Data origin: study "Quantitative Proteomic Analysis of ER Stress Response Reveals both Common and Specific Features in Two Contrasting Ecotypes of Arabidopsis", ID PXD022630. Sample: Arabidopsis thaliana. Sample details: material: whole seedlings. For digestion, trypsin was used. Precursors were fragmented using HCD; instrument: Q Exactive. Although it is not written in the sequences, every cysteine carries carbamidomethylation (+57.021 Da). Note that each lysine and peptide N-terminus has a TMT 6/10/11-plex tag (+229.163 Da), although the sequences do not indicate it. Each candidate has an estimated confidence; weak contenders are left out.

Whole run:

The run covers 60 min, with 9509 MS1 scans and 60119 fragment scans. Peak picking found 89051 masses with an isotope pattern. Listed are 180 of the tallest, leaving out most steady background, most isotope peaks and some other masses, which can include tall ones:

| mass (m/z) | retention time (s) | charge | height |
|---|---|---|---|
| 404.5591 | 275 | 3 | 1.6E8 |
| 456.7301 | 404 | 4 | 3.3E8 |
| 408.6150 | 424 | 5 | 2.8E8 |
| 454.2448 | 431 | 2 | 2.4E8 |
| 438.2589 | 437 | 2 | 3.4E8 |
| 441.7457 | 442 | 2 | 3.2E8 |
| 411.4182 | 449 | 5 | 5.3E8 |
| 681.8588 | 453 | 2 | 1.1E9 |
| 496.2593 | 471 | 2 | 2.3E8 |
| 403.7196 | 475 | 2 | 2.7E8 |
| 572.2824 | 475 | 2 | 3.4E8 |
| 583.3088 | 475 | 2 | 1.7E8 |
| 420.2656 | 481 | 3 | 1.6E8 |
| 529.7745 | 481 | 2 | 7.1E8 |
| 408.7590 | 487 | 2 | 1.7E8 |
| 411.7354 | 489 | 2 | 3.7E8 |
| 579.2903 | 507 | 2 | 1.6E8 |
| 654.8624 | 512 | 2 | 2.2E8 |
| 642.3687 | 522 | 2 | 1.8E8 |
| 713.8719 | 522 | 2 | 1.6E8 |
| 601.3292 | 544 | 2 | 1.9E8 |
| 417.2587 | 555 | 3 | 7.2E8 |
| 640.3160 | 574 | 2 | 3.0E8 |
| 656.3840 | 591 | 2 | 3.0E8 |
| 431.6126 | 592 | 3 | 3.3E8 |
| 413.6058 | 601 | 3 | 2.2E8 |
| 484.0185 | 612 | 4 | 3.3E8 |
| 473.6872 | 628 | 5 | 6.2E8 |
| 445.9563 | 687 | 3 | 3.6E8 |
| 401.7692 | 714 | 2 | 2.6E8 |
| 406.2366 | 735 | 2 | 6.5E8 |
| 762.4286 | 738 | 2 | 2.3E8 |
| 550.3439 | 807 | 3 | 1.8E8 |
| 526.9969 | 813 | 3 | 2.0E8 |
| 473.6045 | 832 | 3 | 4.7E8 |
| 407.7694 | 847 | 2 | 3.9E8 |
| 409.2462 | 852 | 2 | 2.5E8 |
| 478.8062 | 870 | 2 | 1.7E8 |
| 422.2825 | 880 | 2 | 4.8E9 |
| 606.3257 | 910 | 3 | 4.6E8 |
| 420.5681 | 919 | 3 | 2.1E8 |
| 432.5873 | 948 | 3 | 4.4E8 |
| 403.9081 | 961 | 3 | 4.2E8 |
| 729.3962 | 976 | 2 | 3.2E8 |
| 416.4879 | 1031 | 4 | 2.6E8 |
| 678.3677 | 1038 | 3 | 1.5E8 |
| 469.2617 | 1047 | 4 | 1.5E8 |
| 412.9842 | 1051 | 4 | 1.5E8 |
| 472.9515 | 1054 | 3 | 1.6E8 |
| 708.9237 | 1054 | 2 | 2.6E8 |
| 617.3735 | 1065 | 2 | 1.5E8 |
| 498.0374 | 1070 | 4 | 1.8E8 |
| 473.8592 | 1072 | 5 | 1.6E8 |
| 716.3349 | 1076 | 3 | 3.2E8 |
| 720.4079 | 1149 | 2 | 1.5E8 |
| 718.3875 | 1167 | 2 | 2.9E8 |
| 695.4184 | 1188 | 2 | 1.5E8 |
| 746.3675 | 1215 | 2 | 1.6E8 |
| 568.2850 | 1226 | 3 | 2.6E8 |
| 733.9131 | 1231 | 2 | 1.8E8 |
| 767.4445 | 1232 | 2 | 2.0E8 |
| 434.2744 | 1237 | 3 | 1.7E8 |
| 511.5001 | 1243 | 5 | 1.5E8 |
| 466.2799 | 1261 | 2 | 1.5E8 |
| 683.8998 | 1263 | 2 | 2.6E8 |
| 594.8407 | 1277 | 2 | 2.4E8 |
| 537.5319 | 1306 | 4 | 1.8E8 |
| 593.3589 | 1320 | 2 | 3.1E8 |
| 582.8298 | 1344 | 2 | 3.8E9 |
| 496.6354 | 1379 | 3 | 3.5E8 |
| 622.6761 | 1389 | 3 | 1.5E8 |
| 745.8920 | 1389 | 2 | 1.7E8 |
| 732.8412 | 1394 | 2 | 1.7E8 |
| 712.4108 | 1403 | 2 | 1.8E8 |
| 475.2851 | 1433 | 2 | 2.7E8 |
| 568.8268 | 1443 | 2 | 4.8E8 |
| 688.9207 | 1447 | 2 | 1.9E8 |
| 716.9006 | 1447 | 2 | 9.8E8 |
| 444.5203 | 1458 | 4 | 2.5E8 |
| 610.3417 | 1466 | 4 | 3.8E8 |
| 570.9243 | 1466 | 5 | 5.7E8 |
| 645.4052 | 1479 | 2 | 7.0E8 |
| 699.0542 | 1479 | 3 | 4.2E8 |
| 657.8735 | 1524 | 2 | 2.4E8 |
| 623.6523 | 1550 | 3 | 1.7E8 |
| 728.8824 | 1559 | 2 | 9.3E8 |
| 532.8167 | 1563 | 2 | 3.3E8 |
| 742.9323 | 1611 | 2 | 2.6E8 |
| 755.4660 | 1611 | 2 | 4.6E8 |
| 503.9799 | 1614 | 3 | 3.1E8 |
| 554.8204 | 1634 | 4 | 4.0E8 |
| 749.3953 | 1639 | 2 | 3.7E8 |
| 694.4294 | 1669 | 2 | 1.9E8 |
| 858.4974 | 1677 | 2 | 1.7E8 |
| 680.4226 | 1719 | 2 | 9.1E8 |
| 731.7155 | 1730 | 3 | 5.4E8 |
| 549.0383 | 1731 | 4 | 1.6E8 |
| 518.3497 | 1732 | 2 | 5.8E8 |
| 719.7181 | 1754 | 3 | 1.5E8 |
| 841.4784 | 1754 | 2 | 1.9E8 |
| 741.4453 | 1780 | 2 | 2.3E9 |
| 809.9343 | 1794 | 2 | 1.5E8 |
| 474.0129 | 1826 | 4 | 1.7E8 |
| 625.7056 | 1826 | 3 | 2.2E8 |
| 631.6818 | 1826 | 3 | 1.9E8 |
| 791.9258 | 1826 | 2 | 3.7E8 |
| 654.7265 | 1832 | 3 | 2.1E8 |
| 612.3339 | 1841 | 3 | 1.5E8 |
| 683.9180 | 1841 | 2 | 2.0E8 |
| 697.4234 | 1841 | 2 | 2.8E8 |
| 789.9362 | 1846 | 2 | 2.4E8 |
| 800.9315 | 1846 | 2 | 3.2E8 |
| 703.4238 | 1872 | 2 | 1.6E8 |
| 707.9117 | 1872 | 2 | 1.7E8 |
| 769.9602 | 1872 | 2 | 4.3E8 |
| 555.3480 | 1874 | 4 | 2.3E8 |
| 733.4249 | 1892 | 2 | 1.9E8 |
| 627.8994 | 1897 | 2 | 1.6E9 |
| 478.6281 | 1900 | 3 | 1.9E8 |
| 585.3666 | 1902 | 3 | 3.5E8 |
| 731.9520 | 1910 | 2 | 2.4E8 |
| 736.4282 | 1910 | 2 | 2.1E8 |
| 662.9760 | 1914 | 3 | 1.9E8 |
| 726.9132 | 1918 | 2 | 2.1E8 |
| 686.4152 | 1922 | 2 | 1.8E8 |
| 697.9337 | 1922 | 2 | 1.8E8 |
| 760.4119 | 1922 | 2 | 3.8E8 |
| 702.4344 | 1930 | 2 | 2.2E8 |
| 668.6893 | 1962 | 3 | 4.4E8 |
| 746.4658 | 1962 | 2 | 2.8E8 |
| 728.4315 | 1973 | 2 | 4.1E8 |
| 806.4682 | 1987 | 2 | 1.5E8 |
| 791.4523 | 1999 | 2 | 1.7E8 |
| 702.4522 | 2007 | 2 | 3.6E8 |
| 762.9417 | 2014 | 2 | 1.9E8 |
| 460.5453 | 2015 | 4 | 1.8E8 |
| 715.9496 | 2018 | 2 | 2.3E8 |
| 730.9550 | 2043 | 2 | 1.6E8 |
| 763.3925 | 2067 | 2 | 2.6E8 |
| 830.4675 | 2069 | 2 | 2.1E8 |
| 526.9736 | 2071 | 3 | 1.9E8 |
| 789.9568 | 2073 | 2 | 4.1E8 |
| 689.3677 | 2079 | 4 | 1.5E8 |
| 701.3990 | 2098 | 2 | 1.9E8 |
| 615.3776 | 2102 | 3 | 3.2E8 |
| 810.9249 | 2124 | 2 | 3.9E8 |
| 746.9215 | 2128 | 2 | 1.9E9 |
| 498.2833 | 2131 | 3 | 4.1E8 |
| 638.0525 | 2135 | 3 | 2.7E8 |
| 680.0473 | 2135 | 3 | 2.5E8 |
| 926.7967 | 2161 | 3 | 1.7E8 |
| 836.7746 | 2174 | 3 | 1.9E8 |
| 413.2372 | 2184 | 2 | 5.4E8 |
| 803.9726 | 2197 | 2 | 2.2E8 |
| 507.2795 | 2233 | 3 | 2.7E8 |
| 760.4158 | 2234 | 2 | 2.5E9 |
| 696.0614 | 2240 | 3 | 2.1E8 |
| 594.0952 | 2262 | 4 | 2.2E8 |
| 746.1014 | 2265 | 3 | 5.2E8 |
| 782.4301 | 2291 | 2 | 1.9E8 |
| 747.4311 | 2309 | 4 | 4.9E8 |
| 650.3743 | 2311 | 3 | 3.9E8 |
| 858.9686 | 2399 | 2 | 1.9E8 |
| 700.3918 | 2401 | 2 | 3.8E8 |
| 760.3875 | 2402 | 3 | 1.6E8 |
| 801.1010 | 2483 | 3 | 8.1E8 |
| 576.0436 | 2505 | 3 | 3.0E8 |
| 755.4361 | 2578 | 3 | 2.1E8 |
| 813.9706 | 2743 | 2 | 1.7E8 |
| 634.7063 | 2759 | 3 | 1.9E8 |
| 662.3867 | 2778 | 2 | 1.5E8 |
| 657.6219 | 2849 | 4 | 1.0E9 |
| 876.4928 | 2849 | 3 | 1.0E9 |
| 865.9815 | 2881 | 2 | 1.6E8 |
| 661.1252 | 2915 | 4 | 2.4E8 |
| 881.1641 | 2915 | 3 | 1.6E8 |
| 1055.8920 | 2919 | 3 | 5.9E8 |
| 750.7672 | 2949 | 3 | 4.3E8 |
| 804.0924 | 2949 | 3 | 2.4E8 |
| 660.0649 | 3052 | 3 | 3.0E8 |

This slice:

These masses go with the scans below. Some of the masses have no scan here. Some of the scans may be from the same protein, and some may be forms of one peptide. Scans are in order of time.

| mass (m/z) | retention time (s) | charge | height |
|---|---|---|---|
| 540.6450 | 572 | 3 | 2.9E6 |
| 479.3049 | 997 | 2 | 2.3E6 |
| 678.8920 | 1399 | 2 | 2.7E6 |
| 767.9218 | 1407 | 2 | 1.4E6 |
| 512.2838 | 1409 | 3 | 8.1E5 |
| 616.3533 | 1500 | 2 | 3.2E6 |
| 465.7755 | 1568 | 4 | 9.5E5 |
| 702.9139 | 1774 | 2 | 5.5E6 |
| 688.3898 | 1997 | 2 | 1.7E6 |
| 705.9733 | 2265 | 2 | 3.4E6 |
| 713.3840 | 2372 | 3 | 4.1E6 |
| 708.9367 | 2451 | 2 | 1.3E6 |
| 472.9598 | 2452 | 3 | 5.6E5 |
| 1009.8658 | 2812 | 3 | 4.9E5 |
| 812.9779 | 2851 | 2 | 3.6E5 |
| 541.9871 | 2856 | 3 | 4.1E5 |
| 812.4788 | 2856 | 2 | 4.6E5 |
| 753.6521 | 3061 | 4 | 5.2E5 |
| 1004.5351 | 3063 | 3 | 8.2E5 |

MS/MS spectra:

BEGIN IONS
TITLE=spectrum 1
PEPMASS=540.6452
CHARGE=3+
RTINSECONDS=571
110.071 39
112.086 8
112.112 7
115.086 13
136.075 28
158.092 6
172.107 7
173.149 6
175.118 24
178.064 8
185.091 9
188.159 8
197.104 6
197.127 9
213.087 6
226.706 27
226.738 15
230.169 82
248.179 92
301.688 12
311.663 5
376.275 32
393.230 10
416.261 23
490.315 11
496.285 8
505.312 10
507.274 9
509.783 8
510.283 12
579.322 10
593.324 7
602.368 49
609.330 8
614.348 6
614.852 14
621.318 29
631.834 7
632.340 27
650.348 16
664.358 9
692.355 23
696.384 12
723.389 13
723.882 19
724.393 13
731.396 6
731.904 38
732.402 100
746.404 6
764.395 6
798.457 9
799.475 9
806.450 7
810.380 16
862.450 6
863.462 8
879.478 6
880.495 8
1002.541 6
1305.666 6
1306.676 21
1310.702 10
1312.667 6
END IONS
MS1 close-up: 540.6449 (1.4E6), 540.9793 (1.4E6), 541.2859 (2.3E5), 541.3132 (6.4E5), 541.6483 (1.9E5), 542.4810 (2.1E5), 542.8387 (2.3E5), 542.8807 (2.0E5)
Assignments: 376.275 (y1); 505.312 (y2); 602.368 (y3); 301.688 (y3²⁺); 614.348 (y9²⁺); 393.230 (b1); 507.274 (b2); 621.318 (b3); 692.355 (b4); 862.450 (b6); 509.783 (b7²⁺); 798.457 (y5-NH3); 593.324 (a3); 664.358 (a4); 112.086 (Imm-R-NH3); 136.075 (Imm-Y); 230.169 (whole tag)
Possible peptides:
1. YNNALGRPEK [99%]
From: Gamma-aminobutyrate transaminase POP2, mitochondrial (POP2, Q94CE5)

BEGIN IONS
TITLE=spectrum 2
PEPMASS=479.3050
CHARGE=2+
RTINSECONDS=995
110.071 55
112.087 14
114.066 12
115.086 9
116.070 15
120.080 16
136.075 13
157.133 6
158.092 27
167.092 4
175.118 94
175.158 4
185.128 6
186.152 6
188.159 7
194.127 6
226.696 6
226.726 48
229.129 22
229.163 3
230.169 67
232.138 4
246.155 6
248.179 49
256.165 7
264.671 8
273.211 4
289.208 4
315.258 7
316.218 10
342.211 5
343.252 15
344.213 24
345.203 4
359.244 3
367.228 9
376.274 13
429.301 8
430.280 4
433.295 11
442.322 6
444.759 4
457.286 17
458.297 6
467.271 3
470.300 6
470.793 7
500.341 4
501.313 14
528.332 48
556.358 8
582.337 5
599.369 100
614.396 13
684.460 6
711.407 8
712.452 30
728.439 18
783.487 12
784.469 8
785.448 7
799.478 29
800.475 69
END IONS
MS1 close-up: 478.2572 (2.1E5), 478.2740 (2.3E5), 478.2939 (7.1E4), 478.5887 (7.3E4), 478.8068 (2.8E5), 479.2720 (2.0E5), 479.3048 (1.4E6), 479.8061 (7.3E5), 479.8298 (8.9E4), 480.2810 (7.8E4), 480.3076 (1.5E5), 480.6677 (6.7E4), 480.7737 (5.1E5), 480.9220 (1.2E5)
Assignments: 175.118 (y1); 246.155 (y2); 430.280 (y4); 501.313 (y5); 614.396 (y6); 344.213 (b1); 528.332 (b3); 599.369 (b4); 712.452 (b5); 783.487 (b6); 158.092 (y1-NH3); 229.129 (y2-NH3); 342.211 (y3-NH3); 582.337 (b4-NH3); 316.218 (a1); 429.301 (a2); 500.341 (a3); 684.460 (a5); 470.300 (precursor-H2O²⁺); 470.793 (precursor-NH3²⁺); 157.133 (internal LA-CO); 185.128 (internal LA); 256.165 (internal LAA); 112.087 (Imm-R-NH3); 230.169 (whole tag)
Possible peptides:
1. NLAALAR [99%]
From: Lon protease homolog 2, peroxisomal (LON2, O64948)

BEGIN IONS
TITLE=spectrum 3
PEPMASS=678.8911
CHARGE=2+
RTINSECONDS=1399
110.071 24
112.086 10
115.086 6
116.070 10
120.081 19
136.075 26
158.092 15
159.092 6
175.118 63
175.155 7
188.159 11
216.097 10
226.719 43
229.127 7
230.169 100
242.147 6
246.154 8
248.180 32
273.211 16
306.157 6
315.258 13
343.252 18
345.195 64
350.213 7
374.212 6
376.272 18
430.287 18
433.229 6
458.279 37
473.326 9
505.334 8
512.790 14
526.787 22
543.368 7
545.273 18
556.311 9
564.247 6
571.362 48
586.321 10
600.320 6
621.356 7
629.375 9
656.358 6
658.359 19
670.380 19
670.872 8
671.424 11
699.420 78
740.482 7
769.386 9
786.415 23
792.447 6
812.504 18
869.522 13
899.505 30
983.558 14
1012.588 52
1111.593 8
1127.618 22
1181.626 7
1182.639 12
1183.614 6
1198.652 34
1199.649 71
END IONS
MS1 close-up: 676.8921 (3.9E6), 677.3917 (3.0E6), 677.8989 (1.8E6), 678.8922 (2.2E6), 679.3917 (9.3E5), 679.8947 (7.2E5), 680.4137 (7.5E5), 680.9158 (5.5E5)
Assignments: 175.118 (y1); 246.154 (y2); 374.212 (y3); 545.273 (y5); 658.359 (y6); 786.415 (y7); 899.505 (y8); 1012.588 (y9); 345.195 (b1); 458.279 (b2); 571.362 (b3); 699.420 (b4); 812.504 (b5); 869.522 (b6); 983.558 (b7); 158.092 (y1-NH3); 229.127 (y2-NH3); 769.386 (y7-NH3); 430.287 (a2); 543.368 (a3); 671.424 (a4); 670.380 (precursor-NH3²⁺); 242.147 (internal LQ); 112.086 (Imm-R-NH3); 230.169 (whole tag); 670.872 (precursor-NH3²⁺ isotope)
Possible peptides:
1. DLLQIGNQAR [99%]
From: 5-oxoprolinase 1 (OXP1, Q9FIZ7)

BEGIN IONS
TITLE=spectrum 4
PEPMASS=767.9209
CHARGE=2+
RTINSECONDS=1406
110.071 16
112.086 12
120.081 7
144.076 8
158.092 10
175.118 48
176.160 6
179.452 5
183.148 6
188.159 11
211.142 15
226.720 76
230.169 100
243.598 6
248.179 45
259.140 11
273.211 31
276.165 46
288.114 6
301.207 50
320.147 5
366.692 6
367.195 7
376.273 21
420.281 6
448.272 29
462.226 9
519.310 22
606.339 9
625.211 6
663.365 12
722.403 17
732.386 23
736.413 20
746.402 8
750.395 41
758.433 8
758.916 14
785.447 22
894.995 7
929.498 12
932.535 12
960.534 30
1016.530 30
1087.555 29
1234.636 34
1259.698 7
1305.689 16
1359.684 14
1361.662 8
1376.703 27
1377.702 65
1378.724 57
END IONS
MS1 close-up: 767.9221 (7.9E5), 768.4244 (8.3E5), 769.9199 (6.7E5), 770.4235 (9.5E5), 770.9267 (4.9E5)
Assignments: 175.118 (y1); 276.165 (y2); 462.226 (y4); 785.447 (y7); 929.498 (y9); 1016.530 (y10); 1087.555 (y11); 1234.636 (y12); 301.207 (b1); 448.272 (b2); 519.310 (b3); 606.339 (b4); 663.365 (b5); 750.395 (b6); 960.534 (b8); 158.092 (y1-NH3); 259.140 (y2-NH3); 732.386 (b6-H2O); 273.211 (a1); 420.281 (a2); 722.403 (a6); 932.535 (a8); 758.916 (precursor-H2O²⁺); 183.148 (internal PI-CO); 211.142 (internal PI); 288.114 (internal GET); 112.086 (Imm-R-NH3); 120.081 (Imm-F); 230.169 (whole tag)
Possible peptides:
1. AFASGSPIIGETR [99%]
From: Gamma-aminobutyrate transaminase POP2, mitochondrial (POP2, Q94CE5)

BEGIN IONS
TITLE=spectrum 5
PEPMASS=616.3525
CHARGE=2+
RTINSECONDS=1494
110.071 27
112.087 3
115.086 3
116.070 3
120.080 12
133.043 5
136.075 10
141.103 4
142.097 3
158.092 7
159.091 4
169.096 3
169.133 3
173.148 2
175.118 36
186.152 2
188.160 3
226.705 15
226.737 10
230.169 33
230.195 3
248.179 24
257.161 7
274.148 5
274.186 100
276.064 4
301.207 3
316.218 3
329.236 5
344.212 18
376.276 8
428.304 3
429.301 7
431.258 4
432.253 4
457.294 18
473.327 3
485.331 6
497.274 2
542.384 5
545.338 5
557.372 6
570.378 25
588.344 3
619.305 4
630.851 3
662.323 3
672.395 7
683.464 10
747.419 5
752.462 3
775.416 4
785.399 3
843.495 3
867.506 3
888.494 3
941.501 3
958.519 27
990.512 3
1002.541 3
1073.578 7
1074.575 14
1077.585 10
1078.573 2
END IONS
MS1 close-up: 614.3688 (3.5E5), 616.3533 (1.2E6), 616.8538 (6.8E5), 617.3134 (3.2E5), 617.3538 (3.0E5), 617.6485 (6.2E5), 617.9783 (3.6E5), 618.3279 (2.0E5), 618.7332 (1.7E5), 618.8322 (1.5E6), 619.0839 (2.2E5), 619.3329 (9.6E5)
Assignments: 175.118 (y1); 274.186 (y2); 662.323 (y5); 775.416 (y6); 888.494 (y7); 344.212 (b1); 457.294 (b2); 570.378 (b3); 683.464 (b4); 843.495 (b5); 958.519 (b6); 158.092 (y1-NH3); 257.161 (y2-NH3); 316.218 (a1); 429.301 (a2); 542.384 (a3); 276.064 (internal CD); 112.087 (Imm-R-NH3); 133.043 (Imm-C(cam)); 230.169 (whole tag)
Possible peptides:
1. NLLICDVR [99%]
From: 5-oxoprolinase 1 (OXP1, Q9FIZ7)

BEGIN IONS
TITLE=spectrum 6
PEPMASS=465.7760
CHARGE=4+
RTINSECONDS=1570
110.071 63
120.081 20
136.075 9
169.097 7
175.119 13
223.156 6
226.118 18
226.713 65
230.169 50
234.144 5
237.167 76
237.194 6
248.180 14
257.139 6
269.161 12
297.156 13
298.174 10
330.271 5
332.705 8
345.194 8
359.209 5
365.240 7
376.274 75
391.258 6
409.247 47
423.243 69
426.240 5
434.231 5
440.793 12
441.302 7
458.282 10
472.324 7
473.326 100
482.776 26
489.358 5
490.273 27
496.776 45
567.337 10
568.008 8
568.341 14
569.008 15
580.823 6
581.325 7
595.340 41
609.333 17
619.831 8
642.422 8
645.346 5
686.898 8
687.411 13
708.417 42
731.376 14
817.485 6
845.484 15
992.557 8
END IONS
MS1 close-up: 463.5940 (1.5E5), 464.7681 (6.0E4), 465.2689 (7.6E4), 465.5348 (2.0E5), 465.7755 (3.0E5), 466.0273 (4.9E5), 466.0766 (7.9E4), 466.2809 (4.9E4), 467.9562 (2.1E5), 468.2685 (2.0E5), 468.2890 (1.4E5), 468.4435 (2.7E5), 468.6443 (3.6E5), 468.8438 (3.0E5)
Assignments: 376.274 (y1); 473.326 (y2); 237.167 (y2²⁺); 345.194 (b1); 458.282 (b2); 595.340 (b3); 298.174 (b3²⁺); 708.417 (b4); 845.484 (b5); 423.243 (b5²⁺); 992.557 (b6); 496.776 (b6²⁺); 580.823 (b8²⁺); 609.333 (b9²⁺); 567.337 (a3); 817.485 (a5); 169.097 (internal PA); 226.118 (internal PAG); 297.156 (internal PAGA); 110.071 (Imm-H); 120.081 (Imm-F); 230.169 (whole tag); 581.325 (b8²⁺ isotope)
Possible peptides:
1. DIHIHFPAGAVPK [99%]
From: Lon protease homolog 2, peroxisomal (LON2, O64948)

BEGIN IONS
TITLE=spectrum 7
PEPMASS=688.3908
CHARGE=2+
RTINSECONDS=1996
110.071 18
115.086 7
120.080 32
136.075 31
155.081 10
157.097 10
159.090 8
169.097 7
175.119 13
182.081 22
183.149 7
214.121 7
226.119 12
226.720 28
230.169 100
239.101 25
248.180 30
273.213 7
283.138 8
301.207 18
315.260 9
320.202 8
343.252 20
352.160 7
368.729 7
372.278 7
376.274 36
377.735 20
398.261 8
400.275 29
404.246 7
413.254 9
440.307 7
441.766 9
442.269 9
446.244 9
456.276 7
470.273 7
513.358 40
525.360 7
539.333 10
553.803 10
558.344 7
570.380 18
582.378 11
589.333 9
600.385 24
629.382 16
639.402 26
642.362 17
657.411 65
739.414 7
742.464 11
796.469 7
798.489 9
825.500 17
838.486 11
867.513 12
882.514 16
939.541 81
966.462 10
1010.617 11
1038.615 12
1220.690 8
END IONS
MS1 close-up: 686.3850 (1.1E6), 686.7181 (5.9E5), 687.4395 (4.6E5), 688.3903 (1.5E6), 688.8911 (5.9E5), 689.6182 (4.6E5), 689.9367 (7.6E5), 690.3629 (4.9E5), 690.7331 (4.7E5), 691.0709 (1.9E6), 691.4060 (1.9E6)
Assignments: 182.081 (y1); 239.101 (y2); 301.207 (b1); 400.275 (b2); 513.358 (b3); 600.385 (b4); 657.411 (b5); 825.500 (b7); 882.514 (b8); 939.541 (b9); 1038.615 (b10); 582.378 (b4-H2O); 639.402 (b5-H2O); 273.213 (a1); 372.278 (a2); 1010.617 (a10); 214.121 (internal GGV); 226.119 (internal GPA); 283.138 (internal GPAG); 136.075 (Imm-Y); 230.169 (whole tag)
Possible peptides:
1. AVLSGPAGGVVGY [99%]
From: 5-oxoprolinase 1 (OXP1, Q9FIZ7)

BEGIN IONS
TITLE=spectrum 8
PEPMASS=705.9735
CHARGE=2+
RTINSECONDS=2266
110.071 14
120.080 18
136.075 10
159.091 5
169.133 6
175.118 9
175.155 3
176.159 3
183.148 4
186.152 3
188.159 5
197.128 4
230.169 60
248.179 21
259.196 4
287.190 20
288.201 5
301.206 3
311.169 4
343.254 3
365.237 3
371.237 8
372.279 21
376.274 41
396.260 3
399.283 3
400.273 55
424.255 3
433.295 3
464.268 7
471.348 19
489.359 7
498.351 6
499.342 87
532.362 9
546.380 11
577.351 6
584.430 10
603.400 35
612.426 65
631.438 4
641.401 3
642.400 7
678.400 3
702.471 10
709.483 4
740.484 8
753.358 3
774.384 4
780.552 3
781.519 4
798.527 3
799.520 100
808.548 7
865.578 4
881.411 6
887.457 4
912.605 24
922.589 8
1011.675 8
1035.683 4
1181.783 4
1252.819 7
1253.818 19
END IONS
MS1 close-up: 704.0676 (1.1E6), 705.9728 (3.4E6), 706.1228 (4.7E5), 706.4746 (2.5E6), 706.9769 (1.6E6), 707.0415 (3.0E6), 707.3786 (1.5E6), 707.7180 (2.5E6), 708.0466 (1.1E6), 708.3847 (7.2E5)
Assignments: 376.274 (y1); 489.359 (y2); 546.380 (y3); 603.400 (y4); 702.471 (y5); 799.520 (y6); 912.605 (y7); 1011.675 (y8); 287.190 (b1); 400.273 (b2); 499.342 (b3); 612.426 (b4); 709.483 (b5); 808.548 (b6); 922.589 (b8); 1035.683 (b9); 259.196 (a1); 372.279 (a2); 471.348 (a3); 584.430 (a4); 780.552 (a6); 169.133 (internal PV-CO); 197.128 (internal PV); 311.169 (internal PVGG); 424.255 (internal PVGGI); 230.169 (whole tag)
Possible peptides:
1. GLVLPVGGIK [99%]
From: Lon protease homolog 2, peroxisomal (LON2, O64948)

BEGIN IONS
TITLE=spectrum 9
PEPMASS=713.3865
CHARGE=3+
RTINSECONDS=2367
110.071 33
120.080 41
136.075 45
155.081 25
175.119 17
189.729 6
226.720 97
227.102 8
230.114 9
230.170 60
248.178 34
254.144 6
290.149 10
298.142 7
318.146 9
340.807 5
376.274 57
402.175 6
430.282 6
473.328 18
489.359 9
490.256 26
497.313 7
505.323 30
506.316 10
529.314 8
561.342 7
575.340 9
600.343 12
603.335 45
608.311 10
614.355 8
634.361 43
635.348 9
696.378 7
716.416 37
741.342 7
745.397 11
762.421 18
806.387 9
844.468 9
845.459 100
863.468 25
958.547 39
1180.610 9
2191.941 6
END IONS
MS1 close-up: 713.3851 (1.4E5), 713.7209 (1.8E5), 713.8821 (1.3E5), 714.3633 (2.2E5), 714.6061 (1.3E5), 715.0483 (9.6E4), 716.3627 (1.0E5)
Assignments: 376.274 (y1); 505.323 (y2); 634.361 (y3); 762.421 (y4); 863.468 (y5); 1180.610 (y8); 490.256 (b2); 603.335 (b3); 716.416 (b4); 845.459 (b5); 958.547 (b6); 745.397 (y4-NH3); 575.340 (a3); 155.081 (internal PG); 230.114 (internal TQ); 318.146 (internal PGY); 136.075 (Imm-Y); 230.170 (whole tag)
Possible peptides:
1. MELIELPGYTQEEK [99%]
From: Lon protease homolog 2, peroxisomal (LON2, O64948)

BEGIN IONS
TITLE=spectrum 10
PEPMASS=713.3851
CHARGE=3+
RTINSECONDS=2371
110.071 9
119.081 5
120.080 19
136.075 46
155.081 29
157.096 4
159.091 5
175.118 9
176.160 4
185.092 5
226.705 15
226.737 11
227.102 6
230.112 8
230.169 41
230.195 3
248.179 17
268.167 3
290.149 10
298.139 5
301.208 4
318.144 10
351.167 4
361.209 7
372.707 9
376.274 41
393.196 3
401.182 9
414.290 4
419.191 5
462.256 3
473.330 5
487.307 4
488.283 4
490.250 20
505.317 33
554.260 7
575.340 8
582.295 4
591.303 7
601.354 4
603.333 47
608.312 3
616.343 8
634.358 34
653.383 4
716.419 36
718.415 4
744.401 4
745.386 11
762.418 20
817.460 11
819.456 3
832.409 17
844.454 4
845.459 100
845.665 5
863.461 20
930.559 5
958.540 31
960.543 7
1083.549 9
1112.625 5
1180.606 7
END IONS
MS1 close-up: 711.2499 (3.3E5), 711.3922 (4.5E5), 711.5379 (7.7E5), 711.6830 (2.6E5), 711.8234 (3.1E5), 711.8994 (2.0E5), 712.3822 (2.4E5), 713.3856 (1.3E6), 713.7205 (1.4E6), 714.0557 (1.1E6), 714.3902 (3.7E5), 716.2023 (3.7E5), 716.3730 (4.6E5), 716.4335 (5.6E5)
The same precursor as scan 9 and at about the same time. Recurring here: that scan's b5, b6, y1, y2, y3, y4, y5 and y8.
Assignments: 376.274 (y1); 505.317 (y2); 634.358 (y3); 762.418 (y4); 863.461 (y5); 1083.549 (y7); 1180.606 (y8); 361.209 (b1); 490.250 (b2); 603.333 (b3); 716.419 (b4); 845.459 (b5); 958.540 (b6); 1112.625 (b8); 487.307 (y2-H2O); 488.283 (y2-NH3); 616.343 (y3-H2O); 744.401 (y4-H2O); 745.386 (y4-NH3); 372.707 (y4-H2O²⁺); 582.295 (y8-NH3²⁺); 462.256 (a2); 575.340 (a3); 817.460 (a5); 930.559 (a6); 155.081 (internal PG); 230.112 (internal TQ); 268.167 (internal LPG); 318.144 (internal PGY); 419.191 (internal PGYT); 136.075 (Imm-Y); 230.169 (whole tag)
Possible peptides:
1. MELIELPGYTQEEK [99%]
From: Lon protease homolog 2, peroxisomal (LON2, O64948)

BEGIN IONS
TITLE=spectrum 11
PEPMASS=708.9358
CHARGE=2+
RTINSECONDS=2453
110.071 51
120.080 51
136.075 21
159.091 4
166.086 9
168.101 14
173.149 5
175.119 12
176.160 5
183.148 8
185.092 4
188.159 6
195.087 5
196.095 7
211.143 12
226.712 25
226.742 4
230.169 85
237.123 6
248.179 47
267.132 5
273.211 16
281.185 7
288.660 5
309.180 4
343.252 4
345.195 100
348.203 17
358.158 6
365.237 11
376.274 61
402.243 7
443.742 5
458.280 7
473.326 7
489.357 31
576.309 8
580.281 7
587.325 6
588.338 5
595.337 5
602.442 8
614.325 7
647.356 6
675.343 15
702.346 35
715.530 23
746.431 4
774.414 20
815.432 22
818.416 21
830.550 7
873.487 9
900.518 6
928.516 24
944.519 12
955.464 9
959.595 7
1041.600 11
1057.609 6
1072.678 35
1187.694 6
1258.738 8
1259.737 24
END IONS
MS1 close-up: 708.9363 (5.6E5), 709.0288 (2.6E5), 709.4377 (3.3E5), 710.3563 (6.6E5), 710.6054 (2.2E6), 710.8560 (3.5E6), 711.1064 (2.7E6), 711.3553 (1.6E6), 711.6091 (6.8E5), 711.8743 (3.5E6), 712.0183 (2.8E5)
Assignments: 376.274 (y1); 489.357 (y2); 602.442 (y3); 715.530 (y4); 830.550 (y5); 959.595 (y6); 1072.678 (y7); 345.195 (b1); 458.280 (b2); 587.325 (b3); 702.346 (b4); 815.432 (b5); 928.516 (b6); 1041.600 (b7); 900.518 (a6); 358.158 (internal LED); 230.169 (whole tag); 588.338 (b3 isotope)
Possible peptides:
1. N(+0.98)LEDLIIK [99%]
From: Gamma-aminobutyrate transaminase POP2, mitochondrial (POP2, Q94CE5)

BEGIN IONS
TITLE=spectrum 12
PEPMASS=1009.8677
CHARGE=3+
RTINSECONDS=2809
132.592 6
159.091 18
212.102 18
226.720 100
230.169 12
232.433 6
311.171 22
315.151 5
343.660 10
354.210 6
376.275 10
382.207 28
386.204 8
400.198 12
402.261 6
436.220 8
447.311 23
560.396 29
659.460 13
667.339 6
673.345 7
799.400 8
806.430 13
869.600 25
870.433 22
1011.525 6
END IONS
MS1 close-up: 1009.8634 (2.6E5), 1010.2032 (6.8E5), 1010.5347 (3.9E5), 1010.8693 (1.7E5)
Assignments: 376.275 (y1); 447.311 (y2); 560.396 (y3); 659.460 (y4); 869.600 (y6); 343.660 (b4²⁺); 799.400 (b5); 400.198 (b5²⁺); 870.433 (b6); 806.430 (b6-CH4SO); 159.091 (Imm-W); 230.169 (whole tag)
Possible peptides:
1. GHDM(+15.99)LAPFTAGWQSADLDPLVIAK [90%]
From: Gamma-aminobutyrate transaminase POP2, mitochondrial (POP2, Q94CE5)

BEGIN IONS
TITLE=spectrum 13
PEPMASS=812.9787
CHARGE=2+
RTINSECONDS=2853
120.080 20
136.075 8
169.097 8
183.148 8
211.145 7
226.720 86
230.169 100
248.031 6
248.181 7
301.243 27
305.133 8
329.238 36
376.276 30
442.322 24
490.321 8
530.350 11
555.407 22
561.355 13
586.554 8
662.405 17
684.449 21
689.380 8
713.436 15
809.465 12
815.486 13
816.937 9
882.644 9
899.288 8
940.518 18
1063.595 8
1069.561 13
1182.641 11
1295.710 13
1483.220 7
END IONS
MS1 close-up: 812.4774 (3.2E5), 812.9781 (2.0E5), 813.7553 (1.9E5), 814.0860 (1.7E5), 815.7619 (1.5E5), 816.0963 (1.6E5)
Assignments: 376.276 (y1); 490.321 (y2); 561.355 (y3); 662.405 (y4); 809.465 (y5); 940.518 (y6); 1069.561 (y7); 1182.641 (y8); 1295.710 (y9); 329.238 (b1); 442.322 (b2); 555.407 (b3); 684.449 (b4); 815.486 (b5); 1063.595 (b7); 301.243 (a1); 120.080 (Imm-F); 230.169 (whole tag)
Possible peptides:
1. VLLEMFTANK via the M+1 peak [99%]
From: Gamma-aminobutyrate transaminase POP2, mitochondrial (POP2, Q94CE5)

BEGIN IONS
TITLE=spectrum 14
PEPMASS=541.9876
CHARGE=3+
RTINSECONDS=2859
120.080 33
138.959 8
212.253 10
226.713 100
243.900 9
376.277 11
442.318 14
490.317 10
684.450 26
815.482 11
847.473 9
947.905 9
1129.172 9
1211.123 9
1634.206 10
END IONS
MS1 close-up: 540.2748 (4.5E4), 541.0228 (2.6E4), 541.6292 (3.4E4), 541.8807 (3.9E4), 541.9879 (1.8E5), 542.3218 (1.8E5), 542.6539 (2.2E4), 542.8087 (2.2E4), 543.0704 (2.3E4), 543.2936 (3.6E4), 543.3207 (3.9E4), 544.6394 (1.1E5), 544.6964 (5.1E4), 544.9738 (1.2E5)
Assignments: 376.277 (y1); 490.317 (y2); 442.318 (b2); 684.450 (b4); 815.482 (b5); 120.080 (Imm-F)
Possible peptides:
1. VLLEMFTANK [99%]
From: Gamma-aminobutyrate transaminase POP2, mitochondrial (POP2, Q94CE5)

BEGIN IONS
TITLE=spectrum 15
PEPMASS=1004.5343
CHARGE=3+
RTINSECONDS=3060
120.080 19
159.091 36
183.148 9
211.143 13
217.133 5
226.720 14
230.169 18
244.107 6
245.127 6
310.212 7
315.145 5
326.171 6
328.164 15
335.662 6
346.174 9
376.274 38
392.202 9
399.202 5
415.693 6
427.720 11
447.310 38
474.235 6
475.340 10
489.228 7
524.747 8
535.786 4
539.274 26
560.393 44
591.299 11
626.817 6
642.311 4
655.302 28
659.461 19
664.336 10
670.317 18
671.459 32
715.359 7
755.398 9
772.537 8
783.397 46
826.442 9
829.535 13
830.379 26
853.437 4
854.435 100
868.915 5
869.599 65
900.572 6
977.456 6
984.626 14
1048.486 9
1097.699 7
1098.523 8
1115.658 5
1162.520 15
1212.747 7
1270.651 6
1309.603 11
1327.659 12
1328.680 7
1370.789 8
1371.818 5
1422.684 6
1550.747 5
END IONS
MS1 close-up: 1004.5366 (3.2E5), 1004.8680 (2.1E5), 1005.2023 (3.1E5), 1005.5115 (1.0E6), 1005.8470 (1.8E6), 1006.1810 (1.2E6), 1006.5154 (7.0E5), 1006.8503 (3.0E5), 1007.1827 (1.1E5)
Compared with scan 12, the neutral mass is about 16.00 Da lighter. Shared peaks include that scan's y1, y2, y3, y4 and y6. Moved by the same mass, divided by the ion's charge: that scan's b4²⁺ to 335.662, b5 to 783.397, b5²⁺ to 392.202, b6 to 854.435.
Assignments: 376.274 (y1); 447.310 (y2); 560.393 (y3); 659.461 (y4); 772.537 (y5); 869.599 (y6); 984.626 (y7); 1097.699 (y8); 1212.747 (y9); 1370.789 (y11); 539.274 (b3); 670.317 (b4); 335.662 (b4²⁺); 783.397 (b5); 392.202 (b5²⁺); 854.435 (b6); 427.720 (b6²⁺); 1270.651 (b10); 1327.659 (b11); 664.336 (b11²⁺); 591.299 (b9-H2O²⁺); 626.817 (b10-H2O²⁺); 642.311 (a4); 755.398 (a5); 826.442 (a6); 183.148 (internal PL-CO); 211.143 (internal PL); 217.133 (internal ML-CO); 244.107 (internal GW); 245.127 (internal ML); 310.212 (internal PLV); 315.145 (internal WQ); 326.171 (internal LDP); 328.164 (internal PFT-H2O); 346.174 (internal PFT); 474.235 (internal PFTAG); 120.080 (Imm-F); 159.091 (Imm-W); 230.169 (whole tag); 1328.680 (b11 isotope)
Possible peptides:
1. GHDMLAPFTAGWQSADLDPLVIAK [99%]
From: Gamma-aminobutyrate transaminase POP2, mitochondrial (POP2, Q94CE5)

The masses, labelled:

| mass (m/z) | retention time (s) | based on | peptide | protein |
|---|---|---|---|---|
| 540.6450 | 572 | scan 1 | YNNALGRPEK | POP2 |
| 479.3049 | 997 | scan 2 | NLAALAR | LON2 |
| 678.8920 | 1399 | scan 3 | DLLQIGNQAR | OXP1 |
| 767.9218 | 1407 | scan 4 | AFASGSPIIGETR | POP2 |
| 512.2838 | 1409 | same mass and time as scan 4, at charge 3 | AFASGSPIIGETR | POP2 |
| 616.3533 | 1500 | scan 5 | NLLICDVR | OXP1 |
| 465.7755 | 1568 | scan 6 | DIHIHFPAGAVPK | LON2 |
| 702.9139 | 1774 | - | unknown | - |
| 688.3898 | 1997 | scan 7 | AVLSGPAGGVVGY | OXP1 |
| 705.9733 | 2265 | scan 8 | GLVLPVGGIK | LON2 |
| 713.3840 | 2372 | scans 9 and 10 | MELIELPGYTQEEK | LON2 |
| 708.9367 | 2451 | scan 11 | N(+0.98)LEDLIIK | POP2 |
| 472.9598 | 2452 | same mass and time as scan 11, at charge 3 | N(+0.98)LEDLIIK | POP2 |
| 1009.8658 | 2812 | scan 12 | GHDM(+15.99)LAPFTAGWQSADLDPLVIAK | POP2 |
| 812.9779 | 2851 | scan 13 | VLLEMFTANK via the M+1 peak | POP2 |
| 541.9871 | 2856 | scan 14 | VLLEMFTANK | POP2 |
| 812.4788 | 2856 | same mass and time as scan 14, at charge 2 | VLLEMFTANK | POP2 |
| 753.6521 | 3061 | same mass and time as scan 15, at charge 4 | GHDMLAPFTAGWQSADLDPLVIAK | POP2 |
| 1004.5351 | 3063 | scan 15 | GHDMLAPFTAGWQSADLDPLVIAK | POP2 |

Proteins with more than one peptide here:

- Scans 1, 4, 11, 12, 13, 14 and 15: 5 peptides of Gamma-aminobutyrate transaminase POP2, mitochondrial (POP2, Q94CE5). These scans cover residues 52-75, 139-148, 172-181, 246-253 and 404-416 of its 504 residues.
- Scans 2, 6, 8, 9 and 10: 4 peptides of Lon protease homolog 2, peroxisomal (LON2, O64948). These scans cover residues 538-551, 600-606, 767-779 and 815-824 of its 888 residues.
- Scans 3, 5 and 7: 3 peptides of 5-oxoprolinase 1 (OXP1, Q9FIZ7). These scans cover residues 108-117, 289-301 and 628-635 of its 1266 residues.